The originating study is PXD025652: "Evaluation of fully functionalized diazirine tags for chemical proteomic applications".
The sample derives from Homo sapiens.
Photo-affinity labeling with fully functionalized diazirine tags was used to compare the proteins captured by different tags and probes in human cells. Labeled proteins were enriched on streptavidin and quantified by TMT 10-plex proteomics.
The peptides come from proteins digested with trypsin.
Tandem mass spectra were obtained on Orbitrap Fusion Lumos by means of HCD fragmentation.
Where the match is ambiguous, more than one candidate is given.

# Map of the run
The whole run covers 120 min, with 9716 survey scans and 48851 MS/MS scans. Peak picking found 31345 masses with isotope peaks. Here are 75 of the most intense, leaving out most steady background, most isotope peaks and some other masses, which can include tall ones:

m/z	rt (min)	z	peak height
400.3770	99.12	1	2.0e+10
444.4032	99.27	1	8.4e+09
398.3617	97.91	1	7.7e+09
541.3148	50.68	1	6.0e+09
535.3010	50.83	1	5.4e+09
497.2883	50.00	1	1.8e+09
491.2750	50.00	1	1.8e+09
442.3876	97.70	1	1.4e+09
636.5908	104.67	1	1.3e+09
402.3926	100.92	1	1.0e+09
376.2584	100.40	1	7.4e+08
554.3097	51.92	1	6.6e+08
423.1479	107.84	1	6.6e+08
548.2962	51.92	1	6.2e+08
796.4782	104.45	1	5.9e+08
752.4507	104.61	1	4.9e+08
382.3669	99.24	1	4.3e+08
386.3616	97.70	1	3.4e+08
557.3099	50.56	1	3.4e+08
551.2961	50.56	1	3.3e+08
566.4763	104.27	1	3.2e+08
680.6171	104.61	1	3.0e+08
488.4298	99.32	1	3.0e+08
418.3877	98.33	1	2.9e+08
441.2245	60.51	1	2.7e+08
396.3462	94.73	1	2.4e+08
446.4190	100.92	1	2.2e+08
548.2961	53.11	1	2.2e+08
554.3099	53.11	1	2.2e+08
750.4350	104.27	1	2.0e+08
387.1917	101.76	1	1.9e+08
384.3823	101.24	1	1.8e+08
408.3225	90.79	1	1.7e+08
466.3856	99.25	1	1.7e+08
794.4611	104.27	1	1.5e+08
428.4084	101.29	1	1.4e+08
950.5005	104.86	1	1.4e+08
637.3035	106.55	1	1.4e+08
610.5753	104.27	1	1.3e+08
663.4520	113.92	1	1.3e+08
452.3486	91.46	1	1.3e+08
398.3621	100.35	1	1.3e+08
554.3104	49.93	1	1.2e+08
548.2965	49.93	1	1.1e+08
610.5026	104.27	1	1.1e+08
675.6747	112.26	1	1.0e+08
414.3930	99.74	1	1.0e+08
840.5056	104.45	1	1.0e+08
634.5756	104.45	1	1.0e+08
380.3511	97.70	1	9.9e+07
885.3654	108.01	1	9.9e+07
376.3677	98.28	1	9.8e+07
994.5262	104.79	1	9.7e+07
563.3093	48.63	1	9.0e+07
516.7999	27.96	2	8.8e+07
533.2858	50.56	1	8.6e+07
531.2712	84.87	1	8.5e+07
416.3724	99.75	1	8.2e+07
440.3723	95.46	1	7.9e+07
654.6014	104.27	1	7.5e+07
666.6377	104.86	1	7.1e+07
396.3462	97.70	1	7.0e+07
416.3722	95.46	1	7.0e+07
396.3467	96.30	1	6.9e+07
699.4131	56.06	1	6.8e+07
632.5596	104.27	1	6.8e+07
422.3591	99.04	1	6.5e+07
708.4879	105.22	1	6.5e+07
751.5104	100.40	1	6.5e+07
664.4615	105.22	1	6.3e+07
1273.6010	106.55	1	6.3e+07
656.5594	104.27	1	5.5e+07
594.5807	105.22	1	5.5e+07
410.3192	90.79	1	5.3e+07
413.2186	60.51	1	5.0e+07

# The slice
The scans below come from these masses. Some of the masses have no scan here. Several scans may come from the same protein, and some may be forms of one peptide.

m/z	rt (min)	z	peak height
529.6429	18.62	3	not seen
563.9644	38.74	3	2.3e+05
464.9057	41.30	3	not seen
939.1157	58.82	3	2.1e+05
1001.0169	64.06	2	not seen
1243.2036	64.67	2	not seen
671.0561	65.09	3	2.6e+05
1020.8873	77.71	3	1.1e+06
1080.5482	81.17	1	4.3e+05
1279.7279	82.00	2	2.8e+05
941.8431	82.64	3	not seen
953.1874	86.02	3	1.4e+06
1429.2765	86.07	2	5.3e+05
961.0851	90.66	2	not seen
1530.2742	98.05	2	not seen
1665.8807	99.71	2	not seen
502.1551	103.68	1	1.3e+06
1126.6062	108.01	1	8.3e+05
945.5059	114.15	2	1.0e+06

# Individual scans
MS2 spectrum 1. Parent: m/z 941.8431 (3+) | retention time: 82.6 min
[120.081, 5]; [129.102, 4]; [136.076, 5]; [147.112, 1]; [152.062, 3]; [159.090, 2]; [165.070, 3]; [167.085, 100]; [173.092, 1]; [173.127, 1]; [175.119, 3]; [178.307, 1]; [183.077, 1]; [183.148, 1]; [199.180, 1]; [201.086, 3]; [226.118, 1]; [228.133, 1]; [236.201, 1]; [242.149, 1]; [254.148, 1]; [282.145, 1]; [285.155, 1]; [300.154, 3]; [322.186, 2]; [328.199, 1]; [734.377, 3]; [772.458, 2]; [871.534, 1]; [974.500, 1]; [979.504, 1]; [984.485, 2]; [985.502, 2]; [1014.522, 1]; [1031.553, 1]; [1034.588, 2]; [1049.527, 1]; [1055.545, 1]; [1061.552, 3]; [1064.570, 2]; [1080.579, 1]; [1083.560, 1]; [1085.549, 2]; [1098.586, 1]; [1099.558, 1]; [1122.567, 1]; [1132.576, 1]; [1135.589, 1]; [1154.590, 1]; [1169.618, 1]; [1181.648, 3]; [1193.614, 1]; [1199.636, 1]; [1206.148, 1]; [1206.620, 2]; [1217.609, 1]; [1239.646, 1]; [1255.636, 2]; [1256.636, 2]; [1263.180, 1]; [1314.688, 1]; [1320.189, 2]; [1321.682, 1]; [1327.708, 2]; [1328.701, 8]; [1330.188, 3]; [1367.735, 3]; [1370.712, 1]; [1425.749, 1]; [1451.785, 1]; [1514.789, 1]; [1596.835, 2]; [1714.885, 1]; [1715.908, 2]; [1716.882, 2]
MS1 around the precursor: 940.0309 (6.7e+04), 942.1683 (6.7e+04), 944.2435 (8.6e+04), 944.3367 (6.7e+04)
What it could be:
* EAVLNGLVATEVLM[Oxidation]WFYVGEIIGKR, 90%
Source protein: ATP synthase F(0) complex subunit g, mitochondrial (ATP5MG, O75964)
Identified fragments:
mz,ion
175.119,y1
772.458,y7
871.534,y8
1034.588,y9
1181.648,y10
1367.735,y11
1514.789,y12
1014.522,y17^2
1206.148,y21^2
201.086,b2
300.154,b3
1055.545,y18-NH3^2
183.077,b2-H2O
282.145,b3-H2O
173.092,a2
120.081,immonium F
136.076,immonium Y
159.090,immonium W

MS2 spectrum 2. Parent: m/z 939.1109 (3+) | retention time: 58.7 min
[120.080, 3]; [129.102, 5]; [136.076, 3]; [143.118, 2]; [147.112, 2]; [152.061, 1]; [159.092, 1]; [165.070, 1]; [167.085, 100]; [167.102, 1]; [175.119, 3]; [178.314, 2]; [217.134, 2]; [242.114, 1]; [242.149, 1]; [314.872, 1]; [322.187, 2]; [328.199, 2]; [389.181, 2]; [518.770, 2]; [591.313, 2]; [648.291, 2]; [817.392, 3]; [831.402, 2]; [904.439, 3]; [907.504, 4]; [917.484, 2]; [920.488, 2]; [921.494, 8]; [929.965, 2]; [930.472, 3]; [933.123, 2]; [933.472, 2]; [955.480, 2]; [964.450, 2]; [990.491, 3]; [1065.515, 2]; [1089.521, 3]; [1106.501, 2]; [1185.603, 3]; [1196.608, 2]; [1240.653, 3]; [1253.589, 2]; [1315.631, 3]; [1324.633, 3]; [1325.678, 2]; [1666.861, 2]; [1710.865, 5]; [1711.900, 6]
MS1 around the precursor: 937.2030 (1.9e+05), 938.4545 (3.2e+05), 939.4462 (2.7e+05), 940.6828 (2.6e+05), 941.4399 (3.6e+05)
What it could be: no peptide assigned

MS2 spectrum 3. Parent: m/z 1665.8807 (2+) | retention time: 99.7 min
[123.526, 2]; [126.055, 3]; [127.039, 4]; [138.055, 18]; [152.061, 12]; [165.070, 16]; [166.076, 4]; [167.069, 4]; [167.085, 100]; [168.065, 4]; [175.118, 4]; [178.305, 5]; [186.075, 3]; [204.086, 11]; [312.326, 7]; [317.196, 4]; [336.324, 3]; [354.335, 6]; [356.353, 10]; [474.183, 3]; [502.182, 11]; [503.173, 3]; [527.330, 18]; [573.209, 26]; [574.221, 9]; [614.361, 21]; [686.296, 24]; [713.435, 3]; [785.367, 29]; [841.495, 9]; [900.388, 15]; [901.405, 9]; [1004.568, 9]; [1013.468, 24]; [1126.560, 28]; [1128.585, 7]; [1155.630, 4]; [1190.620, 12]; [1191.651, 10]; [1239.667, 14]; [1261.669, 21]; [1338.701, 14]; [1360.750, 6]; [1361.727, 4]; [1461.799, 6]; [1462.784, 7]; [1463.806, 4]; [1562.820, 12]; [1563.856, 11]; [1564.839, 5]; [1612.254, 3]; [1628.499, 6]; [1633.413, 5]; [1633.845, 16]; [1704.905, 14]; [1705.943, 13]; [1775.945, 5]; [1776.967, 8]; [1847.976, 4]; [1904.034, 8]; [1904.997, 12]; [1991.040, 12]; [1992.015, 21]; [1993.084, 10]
What it could be:
* Q[Deamidated]MGWALVDLLLVSGAAAATTVAWYQVSPLAAR, 75%
* QMGWALVDLLLVSGAAAATTVAWYQVSPLAAR selected as M+1, 10%
Either deamidation, or the instrument picked a heavier isotope.
Source protein: Translocator protein (TSPO, P30536)
Identified fragments for the leading candidate:
mz,ion
175.118,y1
317.196,y3
527.330,y5
614.361,y6
713.435,y7
841.495,y8
1004.568,y9
1190.620,y10
1261.669,y11
1360.750,y12
1461.799,y13
1562.820,y14
1633.845,y15
1704.905,y16
1775.945,y17
1904.034,y19
1991.040,y20
1128.585,b10

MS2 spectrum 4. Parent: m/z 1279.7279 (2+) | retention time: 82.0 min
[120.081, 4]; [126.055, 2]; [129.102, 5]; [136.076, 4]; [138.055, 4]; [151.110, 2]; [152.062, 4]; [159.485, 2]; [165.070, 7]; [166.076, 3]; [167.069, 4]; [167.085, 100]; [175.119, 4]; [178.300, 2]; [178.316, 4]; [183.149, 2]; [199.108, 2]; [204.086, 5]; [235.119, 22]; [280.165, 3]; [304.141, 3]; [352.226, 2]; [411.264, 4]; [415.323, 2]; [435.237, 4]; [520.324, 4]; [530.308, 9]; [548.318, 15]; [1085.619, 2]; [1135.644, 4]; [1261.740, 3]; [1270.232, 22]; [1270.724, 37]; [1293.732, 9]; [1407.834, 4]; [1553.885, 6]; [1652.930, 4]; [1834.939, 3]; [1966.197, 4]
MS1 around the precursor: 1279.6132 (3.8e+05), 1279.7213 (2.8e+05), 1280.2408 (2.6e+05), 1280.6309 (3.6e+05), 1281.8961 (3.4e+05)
What it could be:
* HPSLIPLFVFIGTGATGATLYLLR selected as M+1, 90%
Source protein: Cytochrome c oxidase subunit NDUFA4 (NDUFA4, O00483)
Identified fragments:
mz,ion
175.119,y1
1135.644,y11
1293.732,y13
1553.885,y15
1652.930,y16
235.119,b2
435.237,b4
548.318,b5
304.141,b3-H2O
530.308,b5-H2O
520.324,a5
1270.232,parent-H2O^2
1270.724,parent-NH3^2
120.081,immonium F
136.076,immonium Y

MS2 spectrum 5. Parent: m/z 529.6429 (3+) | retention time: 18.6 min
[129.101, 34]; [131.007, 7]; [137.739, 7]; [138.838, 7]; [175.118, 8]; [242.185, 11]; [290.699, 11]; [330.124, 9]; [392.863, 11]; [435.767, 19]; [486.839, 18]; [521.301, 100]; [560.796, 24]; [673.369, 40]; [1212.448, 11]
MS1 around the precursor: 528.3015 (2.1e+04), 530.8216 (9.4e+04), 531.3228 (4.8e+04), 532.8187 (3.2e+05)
What it could be:
* KILNLKSDEHIFK selected as M+2, 70%
* IKPKPQKPTHEQR, 10%
The evidence is split between these peptides.
Source protein: Protein C-mannosyl-transferase DPY19L3 (DPY19L3, Q6ZPD9), if the peptide is right
Identified fragments for the leading candidate:
mz,ion
673.369,y5
242.185,b2
521.301,b9^2
129.101,y1-H2O

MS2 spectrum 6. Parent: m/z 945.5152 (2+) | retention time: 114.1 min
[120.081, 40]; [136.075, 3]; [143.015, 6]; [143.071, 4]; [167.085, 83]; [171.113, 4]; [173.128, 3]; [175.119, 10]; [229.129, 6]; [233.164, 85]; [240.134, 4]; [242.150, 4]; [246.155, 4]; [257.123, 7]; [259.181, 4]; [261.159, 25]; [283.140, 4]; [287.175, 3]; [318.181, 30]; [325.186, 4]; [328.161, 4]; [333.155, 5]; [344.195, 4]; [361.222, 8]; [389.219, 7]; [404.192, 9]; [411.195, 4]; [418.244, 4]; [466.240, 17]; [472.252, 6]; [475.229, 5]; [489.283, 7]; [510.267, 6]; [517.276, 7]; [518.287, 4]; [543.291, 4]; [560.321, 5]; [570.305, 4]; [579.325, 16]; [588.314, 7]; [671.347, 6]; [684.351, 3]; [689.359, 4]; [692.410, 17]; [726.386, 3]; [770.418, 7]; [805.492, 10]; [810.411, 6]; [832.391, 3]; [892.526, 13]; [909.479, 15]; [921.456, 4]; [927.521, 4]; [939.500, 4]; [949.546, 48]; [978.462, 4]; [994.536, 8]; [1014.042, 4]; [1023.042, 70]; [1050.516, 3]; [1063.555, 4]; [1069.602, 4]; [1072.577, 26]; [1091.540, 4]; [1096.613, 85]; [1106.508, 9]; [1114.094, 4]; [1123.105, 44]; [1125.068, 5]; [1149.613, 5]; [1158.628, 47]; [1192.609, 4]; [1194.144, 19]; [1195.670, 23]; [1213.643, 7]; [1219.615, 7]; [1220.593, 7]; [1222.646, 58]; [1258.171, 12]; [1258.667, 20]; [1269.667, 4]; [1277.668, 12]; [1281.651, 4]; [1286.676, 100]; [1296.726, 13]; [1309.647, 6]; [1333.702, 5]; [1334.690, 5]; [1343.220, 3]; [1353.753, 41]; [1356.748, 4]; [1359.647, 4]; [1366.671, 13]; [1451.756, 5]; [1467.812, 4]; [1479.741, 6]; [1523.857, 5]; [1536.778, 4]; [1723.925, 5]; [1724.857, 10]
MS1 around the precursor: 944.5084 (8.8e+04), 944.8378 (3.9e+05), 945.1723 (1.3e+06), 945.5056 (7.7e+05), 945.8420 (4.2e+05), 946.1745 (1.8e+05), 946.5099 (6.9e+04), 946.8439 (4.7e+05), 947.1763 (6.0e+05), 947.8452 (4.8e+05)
What it could be: no peptide assigned

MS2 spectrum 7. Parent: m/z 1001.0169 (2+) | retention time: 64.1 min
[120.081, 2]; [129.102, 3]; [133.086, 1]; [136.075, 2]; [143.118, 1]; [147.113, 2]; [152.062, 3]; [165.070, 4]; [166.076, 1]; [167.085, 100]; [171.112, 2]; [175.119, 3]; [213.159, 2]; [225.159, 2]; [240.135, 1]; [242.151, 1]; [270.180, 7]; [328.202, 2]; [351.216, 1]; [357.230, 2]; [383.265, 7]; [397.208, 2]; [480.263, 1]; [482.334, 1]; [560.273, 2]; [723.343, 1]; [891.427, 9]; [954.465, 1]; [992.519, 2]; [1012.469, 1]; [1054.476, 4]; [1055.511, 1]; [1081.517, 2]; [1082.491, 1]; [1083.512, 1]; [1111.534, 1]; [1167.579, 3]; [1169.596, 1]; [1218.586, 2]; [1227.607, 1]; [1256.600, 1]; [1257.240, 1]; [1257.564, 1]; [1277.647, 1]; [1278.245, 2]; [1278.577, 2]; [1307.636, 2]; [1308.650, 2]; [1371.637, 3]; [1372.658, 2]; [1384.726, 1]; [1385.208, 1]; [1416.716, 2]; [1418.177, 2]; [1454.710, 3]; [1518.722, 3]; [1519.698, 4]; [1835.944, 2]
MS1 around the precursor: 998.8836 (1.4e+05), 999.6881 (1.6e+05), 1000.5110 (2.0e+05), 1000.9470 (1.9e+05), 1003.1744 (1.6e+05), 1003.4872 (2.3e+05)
What it could be:
* AVVLVFGM[Oxidation]LYPAYYSYK selected as M+1, 99%
Source protein: Receptor expression-enhancing protein 3 (REEP3, Q6NUK4)
Identified fragments:
mz,ion
147.113,y1
397.208,y3
560.273,y4
723.343,y5
891.427,y7
1054.476,y8
1167.579,y9
1371.637,y11
1518.722,y12
171.112,b2
270.180,b3
383.265,b4
482.334,b5
129.102,y1-H2O
1307.636,y11-CH4SO
1835.944,b16-H2O
143.118,a2
120.081,immonium F
136.075,immonium Y
1308.650,y11-CH4SO iso1

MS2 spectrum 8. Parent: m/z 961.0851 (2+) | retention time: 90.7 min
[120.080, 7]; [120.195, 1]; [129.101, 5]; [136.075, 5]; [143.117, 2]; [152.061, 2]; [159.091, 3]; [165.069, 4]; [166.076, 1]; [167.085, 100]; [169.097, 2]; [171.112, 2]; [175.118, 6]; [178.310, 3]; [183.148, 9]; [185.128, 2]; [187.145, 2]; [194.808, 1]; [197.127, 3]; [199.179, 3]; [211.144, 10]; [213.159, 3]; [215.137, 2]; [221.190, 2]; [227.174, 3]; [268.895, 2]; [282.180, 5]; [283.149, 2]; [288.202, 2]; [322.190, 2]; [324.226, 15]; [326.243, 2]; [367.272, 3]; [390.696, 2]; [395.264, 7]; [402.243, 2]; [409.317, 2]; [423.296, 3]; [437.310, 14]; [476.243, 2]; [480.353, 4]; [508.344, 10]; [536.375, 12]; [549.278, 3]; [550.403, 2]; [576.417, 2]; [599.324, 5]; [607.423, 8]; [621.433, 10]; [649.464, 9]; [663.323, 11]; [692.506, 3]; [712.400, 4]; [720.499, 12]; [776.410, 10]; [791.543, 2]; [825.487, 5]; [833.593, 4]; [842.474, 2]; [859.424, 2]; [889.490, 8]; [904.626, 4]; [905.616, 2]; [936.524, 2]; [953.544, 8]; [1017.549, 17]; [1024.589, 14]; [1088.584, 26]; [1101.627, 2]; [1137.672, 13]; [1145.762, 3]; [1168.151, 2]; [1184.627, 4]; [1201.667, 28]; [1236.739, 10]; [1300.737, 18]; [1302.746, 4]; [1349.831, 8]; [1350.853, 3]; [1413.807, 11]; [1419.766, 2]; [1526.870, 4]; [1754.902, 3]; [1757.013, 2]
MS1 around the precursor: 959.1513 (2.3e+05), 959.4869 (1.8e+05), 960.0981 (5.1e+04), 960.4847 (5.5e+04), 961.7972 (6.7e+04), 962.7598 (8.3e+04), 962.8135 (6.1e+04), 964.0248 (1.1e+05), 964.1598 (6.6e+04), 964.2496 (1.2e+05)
What it could be:
* LAPLLLVLAQLINM[Oxidation]NLR, 99%
Source protein: UDP-glucose:glycoprotein glucosyltransferase 1 (UGGT1, Q9NYU2)
Identified fragments:
mz,ion
175.118,y1
288.202,y2
402.243,y3
549.278,y4
663.323,y5
776.410,y6
889.490,y7
1017.549,y8
1088.584,y9
1201.667,y10
1300.737,y11
185.128,b2
282.180,b3
395.264,b4
508.344,b5
621.433,b6
720.499,b7
904.626,b9
1145.762,b11
599.324,y5-CH4SO
825.487,y7-CH4SO
953.544,y8-CH4SO
1024.589,y9-CH4SO
1137.672,y10-CH4SO
1236.739,y11-CH4SO
367.272,a4
480.353,a5
692.506,a7
324.226,int PLL
326.243,int LLV
437.310,int PLLL
536.375,int PLLLV
649.464,int PLLLVL

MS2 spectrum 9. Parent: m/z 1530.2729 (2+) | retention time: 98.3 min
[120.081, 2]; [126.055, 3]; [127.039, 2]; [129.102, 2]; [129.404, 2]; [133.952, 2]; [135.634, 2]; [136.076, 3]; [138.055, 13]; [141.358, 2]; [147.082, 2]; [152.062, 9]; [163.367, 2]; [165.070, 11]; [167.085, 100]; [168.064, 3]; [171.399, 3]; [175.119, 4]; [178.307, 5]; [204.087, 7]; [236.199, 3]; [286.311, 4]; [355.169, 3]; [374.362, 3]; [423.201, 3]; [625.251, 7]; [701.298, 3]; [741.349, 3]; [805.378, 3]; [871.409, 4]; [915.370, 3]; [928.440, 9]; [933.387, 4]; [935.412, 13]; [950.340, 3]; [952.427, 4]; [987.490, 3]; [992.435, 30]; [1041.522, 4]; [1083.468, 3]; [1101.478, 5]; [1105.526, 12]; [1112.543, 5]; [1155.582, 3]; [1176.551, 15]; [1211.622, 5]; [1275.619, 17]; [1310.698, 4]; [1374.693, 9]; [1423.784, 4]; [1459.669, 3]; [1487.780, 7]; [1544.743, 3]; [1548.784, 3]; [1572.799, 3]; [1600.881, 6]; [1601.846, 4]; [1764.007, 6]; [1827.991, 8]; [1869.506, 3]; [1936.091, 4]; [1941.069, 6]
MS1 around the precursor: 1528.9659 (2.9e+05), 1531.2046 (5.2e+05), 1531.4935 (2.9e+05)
What it could be:
* YDFFQTMSVIGGLLLVVALGPGGVSM[Oxidation]DEK, 90%
Source protein: Surfeit locus protein 4 (SURF4, O15260)
Identified fragments:
mz,ion
625.251,y5
935.412,y9
992.435,y10
1105.526,y11
1176.551,y12
1275.619,y13
1374.693,y14
1487.780,y15
1600.881,y16
1827.991,y19
1941.069,y20
701.298,b5
933.387,b7
1459.669,b13
1572.799,b14
129.102,y1-H2O
928.440,y10-CH4SO
1041.522,y11-CH4SO
1211.622,y13-CH4SO
1310.698,y14-CH4SO
1423.784,y15-CH4SO
915.370,b7-H2O
1101.478,b9-H2O
423.201,int FFQ
120.081,immonium F
136.076,immonium Y

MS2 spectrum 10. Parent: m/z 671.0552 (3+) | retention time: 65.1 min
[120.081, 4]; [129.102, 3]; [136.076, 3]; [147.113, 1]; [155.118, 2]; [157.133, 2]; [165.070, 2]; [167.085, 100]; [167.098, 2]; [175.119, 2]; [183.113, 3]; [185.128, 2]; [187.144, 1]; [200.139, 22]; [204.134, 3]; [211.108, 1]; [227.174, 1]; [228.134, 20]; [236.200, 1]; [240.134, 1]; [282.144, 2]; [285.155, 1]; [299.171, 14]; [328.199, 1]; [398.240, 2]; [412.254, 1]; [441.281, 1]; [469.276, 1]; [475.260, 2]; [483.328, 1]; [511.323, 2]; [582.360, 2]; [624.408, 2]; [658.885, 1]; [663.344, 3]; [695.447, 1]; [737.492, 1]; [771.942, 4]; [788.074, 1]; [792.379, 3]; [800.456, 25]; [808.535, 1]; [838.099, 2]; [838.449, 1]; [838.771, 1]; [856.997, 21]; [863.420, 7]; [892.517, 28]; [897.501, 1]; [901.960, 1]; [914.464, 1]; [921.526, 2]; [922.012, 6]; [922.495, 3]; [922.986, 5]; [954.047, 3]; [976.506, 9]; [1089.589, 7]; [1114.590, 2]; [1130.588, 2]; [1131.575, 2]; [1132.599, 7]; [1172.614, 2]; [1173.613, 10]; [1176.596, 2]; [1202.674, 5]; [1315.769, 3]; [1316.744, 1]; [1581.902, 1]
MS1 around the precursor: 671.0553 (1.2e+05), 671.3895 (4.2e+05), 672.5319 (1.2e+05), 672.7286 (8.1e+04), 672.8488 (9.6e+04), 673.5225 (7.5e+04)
What it could be:
* NLALGGGLLLLLAESRSEGK, 99%
Source protein: Surfeit locus protein 4 (SURF4, O15260)
Identified fragments:
mz,ion
147.113,y1
204.134,y2
663.344,y6
792.379,y7
863.420,y8
976.506,y9
1089.589,y10
1202.674,y11
771.942,y15^2
800.456,y16^2
856.997,y17^2
892.517,y18^2
228.134,b2
299.171,b3
412.254,b4
469.276,b5
129.102,y1-H2O
1581.902,y16-H2O
211.108,b2-NH3
282.144,b3-NH3
200.139,a2
441.281,a5
157.133,int LA-CO
185.128,int LA
227.174,int LL
285.155,int LGGG

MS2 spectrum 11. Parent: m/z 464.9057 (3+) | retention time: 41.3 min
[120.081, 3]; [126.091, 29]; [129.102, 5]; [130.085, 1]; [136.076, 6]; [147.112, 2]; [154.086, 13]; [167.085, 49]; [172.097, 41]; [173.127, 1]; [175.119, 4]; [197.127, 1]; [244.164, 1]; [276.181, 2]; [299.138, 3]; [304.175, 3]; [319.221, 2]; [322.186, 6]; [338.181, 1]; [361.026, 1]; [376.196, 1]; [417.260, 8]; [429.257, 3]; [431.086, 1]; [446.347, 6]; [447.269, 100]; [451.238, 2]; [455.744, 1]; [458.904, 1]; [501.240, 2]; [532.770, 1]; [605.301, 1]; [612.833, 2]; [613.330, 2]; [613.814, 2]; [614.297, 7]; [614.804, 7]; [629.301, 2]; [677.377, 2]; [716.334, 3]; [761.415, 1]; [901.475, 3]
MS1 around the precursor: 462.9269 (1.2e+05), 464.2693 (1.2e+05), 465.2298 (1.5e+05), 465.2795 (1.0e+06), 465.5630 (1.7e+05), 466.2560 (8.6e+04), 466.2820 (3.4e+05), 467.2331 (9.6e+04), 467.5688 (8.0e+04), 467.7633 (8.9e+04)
What it could be:
* RLFPYSQYYR, 90%
Source protein: DNA primase small subunit (PRIM1, P49642)
Identified fragments:
mz,ion
175.119,y1
338.181,y2
501.240,y3
629.301,y4
716.334,y5
417.260,b3
677.377,b5
458.904,parent-H2O^3
120.081,immonium F
136.076,immonium Y

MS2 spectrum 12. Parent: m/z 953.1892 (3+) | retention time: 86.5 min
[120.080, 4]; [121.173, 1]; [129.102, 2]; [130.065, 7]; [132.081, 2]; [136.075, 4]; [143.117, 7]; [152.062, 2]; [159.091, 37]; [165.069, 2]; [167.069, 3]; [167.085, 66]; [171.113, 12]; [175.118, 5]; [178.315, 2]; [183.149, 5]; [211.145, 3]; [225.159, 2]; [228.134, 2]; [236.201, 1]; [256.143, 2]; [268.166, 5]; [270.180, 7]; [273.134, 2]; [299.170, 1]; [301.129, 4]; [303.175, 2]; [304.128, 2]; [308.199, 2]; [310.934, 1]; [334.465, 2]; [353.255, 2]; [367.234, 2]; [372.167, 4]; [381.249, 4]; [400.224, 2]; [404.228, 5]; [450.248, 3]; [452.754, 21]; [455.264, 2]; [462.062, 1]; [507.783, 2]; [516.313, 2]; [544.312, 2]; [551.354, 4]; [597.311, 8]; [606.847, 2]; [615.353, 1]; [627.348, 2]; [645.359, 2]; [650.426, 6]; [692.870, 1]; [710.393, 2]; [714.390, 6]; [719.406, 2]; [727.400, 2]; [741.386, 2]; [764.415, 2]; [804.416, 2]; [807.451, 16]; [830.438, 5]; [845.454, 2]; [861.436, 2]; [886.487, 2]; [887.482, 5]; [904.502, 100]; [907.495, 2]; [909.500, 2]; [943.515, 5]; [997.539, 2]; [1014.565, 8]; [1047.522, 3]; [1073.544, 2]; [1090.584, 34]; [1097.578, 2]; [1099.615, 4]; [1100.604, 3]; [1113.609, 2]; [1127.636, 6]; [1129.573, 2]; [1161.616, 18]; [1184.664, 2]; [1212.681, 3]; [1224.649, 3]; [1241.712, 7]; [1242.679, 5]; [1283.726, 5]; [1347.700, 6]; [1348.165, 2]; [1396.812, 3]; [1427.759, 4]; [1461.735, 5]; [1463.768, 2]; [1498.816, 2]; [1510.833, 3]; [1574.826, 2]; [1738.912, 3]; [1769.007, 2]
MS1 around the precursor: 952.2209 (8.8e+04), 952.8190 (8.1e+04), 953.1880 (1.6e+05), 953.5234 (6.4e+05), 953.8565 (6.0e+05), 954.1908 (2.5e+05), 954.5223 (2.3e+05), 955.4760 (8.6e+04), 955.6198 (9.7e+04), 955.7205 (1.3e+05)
What it could be:
* AVVPLGLYTGQLALNWAWPPIFFGAR, 99%
Source protein: Translocator protein (TSPO, P30536)
Identified fragments:
mz,ion
175.118,y1
303.175,y3
450.248,y4
597.311,y5
710.393,y6
807.451,y7
404.228,y7^2
904.502,y8
452.754,y8^2
1090.584,y9
1161.616,y10
1347.700,y11
1461.735,y12
1574.826,y13
171.113,b2
270.180,b3
367.234,b4
650.426,b7
1099.615,b11
1212.681,b12
1283.726,b13
1396.812,b14
1510.833,b15
887.482,y8-NH3
1073.544,y9-NH3
143.117,a2
183.149,int PL-CO
211.145,int PL
228.134,int LN
268.166,int PLG
273.134,int NW-CO
299.170,int GQL
301.129,int NW
372.167,int NWA
381.249,int PLGL
455.264,int PPIF
544.312,int PLGLY
645.359,int PLGLYT
120.080,immonium F
136.075,immonium Y
159.091,immonium W

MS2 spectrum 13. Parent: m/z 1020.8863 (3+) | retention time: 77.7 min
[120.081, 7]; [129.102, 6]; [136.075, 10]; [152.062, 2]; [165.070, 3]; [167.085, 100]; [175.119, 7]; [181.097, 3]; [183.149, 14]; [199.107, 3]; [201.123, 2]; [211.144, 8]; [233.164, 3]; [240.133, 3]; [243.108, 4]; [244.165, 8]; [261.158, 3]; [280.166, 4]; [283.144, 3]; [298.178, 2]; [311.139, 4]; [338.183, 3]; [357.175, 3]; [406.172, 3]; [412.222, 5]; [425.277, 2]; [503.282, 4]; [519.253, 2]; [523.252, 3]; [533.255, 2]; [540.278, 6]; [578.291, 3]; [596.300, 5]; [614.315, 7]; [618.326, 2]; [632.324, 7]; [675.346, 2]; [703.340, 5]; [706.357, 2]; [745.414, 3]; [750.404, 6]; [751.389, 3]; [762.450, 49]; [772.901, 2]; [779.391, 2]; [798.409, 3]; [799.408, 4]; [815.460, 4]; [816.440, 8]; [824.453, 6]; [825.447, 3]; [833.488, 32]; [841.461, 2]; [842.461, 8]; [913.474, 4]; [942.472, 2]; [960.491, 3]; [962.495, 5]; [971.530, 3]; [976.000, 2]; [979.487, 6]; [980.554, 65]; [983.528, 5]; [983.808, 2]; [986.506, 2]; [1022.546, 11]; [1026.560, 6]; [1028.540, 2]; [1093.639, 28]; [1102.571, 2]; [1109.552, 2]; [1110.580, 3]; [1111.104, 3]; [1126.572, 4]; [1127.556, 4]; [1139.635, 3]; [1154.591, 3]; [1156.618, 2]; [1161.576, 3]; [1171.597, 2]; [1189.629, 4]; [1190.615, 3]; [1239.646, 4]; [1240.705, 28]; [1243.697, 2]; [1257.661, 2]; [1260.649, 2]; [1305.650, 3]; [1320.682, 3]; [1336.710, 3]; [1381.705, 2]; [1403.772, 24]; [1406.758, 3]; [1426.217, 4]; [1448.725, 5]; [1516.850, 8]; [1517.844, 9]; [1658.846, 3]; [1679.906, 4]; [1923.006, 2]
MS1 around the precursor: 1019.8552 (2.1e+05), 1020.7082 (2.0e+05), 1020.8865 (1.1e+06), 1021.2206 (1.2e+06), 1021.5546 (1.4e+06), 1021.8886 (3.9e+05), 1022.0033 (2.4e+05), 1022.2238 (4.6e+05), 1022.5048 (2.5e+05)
What it could be:
* EKSSTVPIPTVNQYLYFLFAPTLIYR, 99%
Source protein: Sterol O-acyltransferase 1 (SOAT1, P35610)
Identified fragments:
mz,ion
175.119,y1
338.183,y2
762.450,y6
833.488,y7
980.554,y8
1093.639,y9
1240.705,y10
1403.772,y11
1516.850,y12
1679.906,y13
533.255,b5
632.324,b6
842.461,b8
1139.635,b11
772.901,b14^2
240.133,b2-H2O
614.315,b6-H2O
824.453,b8-H2O
1022.546,b10-H2O
976.000,b17-NH3^2
1189.629,b21-H2O^2
181.097,int PT-H2O
183.149,int PI-CO
199.107,int PT
201.123,int TV
211.144,int PI
233.164,int FL-CO
243.108,int NQ
261.158,int FL
280.166,int TVP-H2O
283.144,int YF-CO
298.178,int TVP
311.139,int YF
406.172,int NQY
425.277,int PTLI
519.253,int NQYL
540.278,int PTVNQ
703.340,int PTVNQY
120.081,immonium F
136.075,immonium Y
1517.844,y12 iso1

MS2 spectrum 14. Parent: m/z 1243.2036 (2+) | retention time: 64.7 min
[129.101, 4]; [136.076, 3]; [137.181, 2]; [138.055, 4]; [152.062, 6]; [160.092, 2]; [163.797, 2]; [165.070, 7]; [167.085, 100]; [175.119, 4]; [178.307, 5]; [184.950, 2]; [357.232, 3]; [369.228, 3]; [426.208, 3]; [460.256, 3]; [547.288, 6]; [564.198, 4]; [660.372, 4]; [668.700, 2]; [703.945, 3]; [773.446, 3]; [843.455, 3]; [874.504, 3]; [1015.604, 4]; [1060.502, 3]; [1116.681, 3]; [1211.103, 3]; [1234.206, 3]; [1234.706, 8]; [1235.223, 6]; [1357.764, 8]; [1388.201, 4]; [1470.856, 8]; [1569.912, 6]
What it could be:
* KNGLYLNLVLGNVNVTLLSNQAK, 90%
Source protein: Transmembrane protein 120B (TMEM120B, A0PK00)
Identified fragments:
mz,ion
460.256,y4
547.288,y5
660.372,y6
773.446,y7
874.504,y8
1357.764,y13
1470.856,y14
1569.912,y15
1015.604,b9
1234.206,parent-H2O^2
1234.706,parent-NH3^2
136.076,immonium Y

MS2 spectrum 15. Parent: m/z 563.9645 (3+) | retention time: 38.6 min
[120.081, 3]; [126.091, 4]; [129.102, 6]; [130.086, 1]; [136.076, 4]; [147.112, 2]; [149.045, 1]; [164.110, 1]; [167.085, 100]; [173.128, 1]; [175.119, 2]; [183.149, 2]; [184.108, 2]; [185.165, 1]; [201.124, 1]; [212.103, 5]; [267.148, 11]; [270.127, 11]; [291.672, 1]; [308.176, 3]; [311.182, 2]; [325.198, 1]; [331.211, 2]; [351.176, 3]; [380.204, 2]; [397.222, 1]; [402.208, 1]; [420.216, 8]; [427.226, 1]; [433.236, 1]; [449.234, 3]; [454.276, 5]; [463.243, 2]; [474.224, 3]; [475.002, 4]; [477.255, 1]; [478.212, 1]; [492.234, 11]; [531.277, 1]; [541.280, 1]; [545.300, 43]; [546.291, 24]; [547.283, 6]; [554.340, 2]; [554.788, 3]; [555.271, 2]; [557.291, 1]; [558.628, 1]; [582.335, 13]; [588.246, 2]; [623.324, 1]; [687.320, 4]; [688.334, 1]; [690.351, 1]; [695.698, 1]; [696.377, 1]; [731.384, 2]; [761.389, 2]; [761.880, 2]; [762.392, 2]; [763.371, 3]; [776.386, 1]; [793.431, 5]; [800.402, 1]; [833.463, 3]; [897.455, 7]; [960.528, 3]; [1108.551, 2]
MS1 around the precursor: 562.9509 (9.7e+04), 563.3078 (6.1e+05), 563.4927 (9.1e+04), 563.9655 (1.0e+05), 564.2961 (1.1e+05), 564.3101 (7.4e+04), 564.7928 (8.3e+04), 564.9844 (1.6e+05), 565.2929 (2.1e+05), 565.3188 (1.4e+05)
What it could be:
* RTPVQPNPIVYM[Oxidation]MK, 50%
* RTPVQPNPIVYMM[Oxidation]K, 45%
Same sequence; the site is what is uncertain.
Source protein: NADH dehydrogenase [ubiquinone] 1 beta subcomplex subunit 10 (NDUFB10, O96000)
Identified fragments for the leading candidate:
mz,ion
147.112,y1
588.246,y4
687.320,y5
800.402,y6
897.455,y7
449.234,y7^2
1108.551,y9
454.276,b4
582.335,b5
291.672,b5^2
793.431,b7
397.222,b7^2
129.102,y1-H2O
130.086,y1-NH3
623.324,y5-CH4SO
833.463,y7-CH4SO
554.340,a5
136.076,immonium Y

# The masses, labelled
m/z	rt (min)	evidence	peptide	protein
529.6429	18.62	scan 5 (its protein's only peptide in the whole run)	KILNLKSDEHIFK selected as M+2 (uncertain)	DPY19L3, if the peptide is right (rests on one peptide)
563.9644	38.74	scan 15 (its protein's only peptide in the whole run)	RTPVQPNPIVYM[Oxidation]MK (site uncertain)	NDUFB10 (rests on one peptide)
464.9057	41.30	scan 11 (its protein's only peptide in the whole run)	RLFPYSQYYR	PRIM1 (rests on one peptide)
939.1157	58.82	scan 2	unlabelled	-
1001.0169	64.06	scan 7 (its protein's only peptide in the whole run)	AVVLVFGM[Oxidation]LYPAYYSYK selected as M+1	REEP3 (rests on one peptide)
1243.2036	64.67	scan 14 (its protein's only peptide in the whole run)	KNGLYLNLVLGNVNVTLLSNQAK	TMEM120B (rests on one peptide)
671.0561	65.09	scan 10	NLALGGGLLLLLAESRSEGK	SURF4
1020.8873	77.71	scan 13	EKSSTVPIPTVNQYLYFLFAPTLIYR	SOAT1
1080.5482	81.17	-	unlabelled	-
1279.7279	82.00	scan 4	HPSLIPLFVFIGTGATGATLYLLR selected as M+1	NDUFA4
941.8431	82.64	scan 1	EAVLNGLVATEVLM[Oxidation]WFYVGEIIGKR	ATP5MG
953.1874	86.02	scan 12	AVVPLGLYTGQLALNWAWPPIFFGAR	TSPO
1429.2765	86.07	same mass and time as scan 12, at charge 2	AVVPLGLYTGQLALNWAWPPIFFGAR	TSPO
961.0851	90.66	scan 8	LAPLLLVLAQLINM[Oxidation]NLR	UGGT1
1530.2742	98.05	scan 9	YDFFQTMSVIGGLLLVVALGPGGVSM[Oxidation]DEK	SURF4
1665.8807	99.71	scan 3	Q[Deamidated]MGWALVDLLLVSGAAAATTVAWYQVSPLAAR (uncertain)	TSPO
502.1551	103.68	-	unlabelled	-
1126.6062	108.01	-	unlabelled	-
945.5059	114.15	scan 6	unlabelled	-

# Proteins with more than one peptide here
- Scans 3 and 12: 2 peptides of Translocator protein (TSPO, P30536). These scans cover residues 78-135 of its 169 residues.
- Scans 9 and 10: 2 peptides of Surfeit locus protein 4 (SURF4, O15260). These scans cover residues 120-139 and 237-265 of its 269 residues.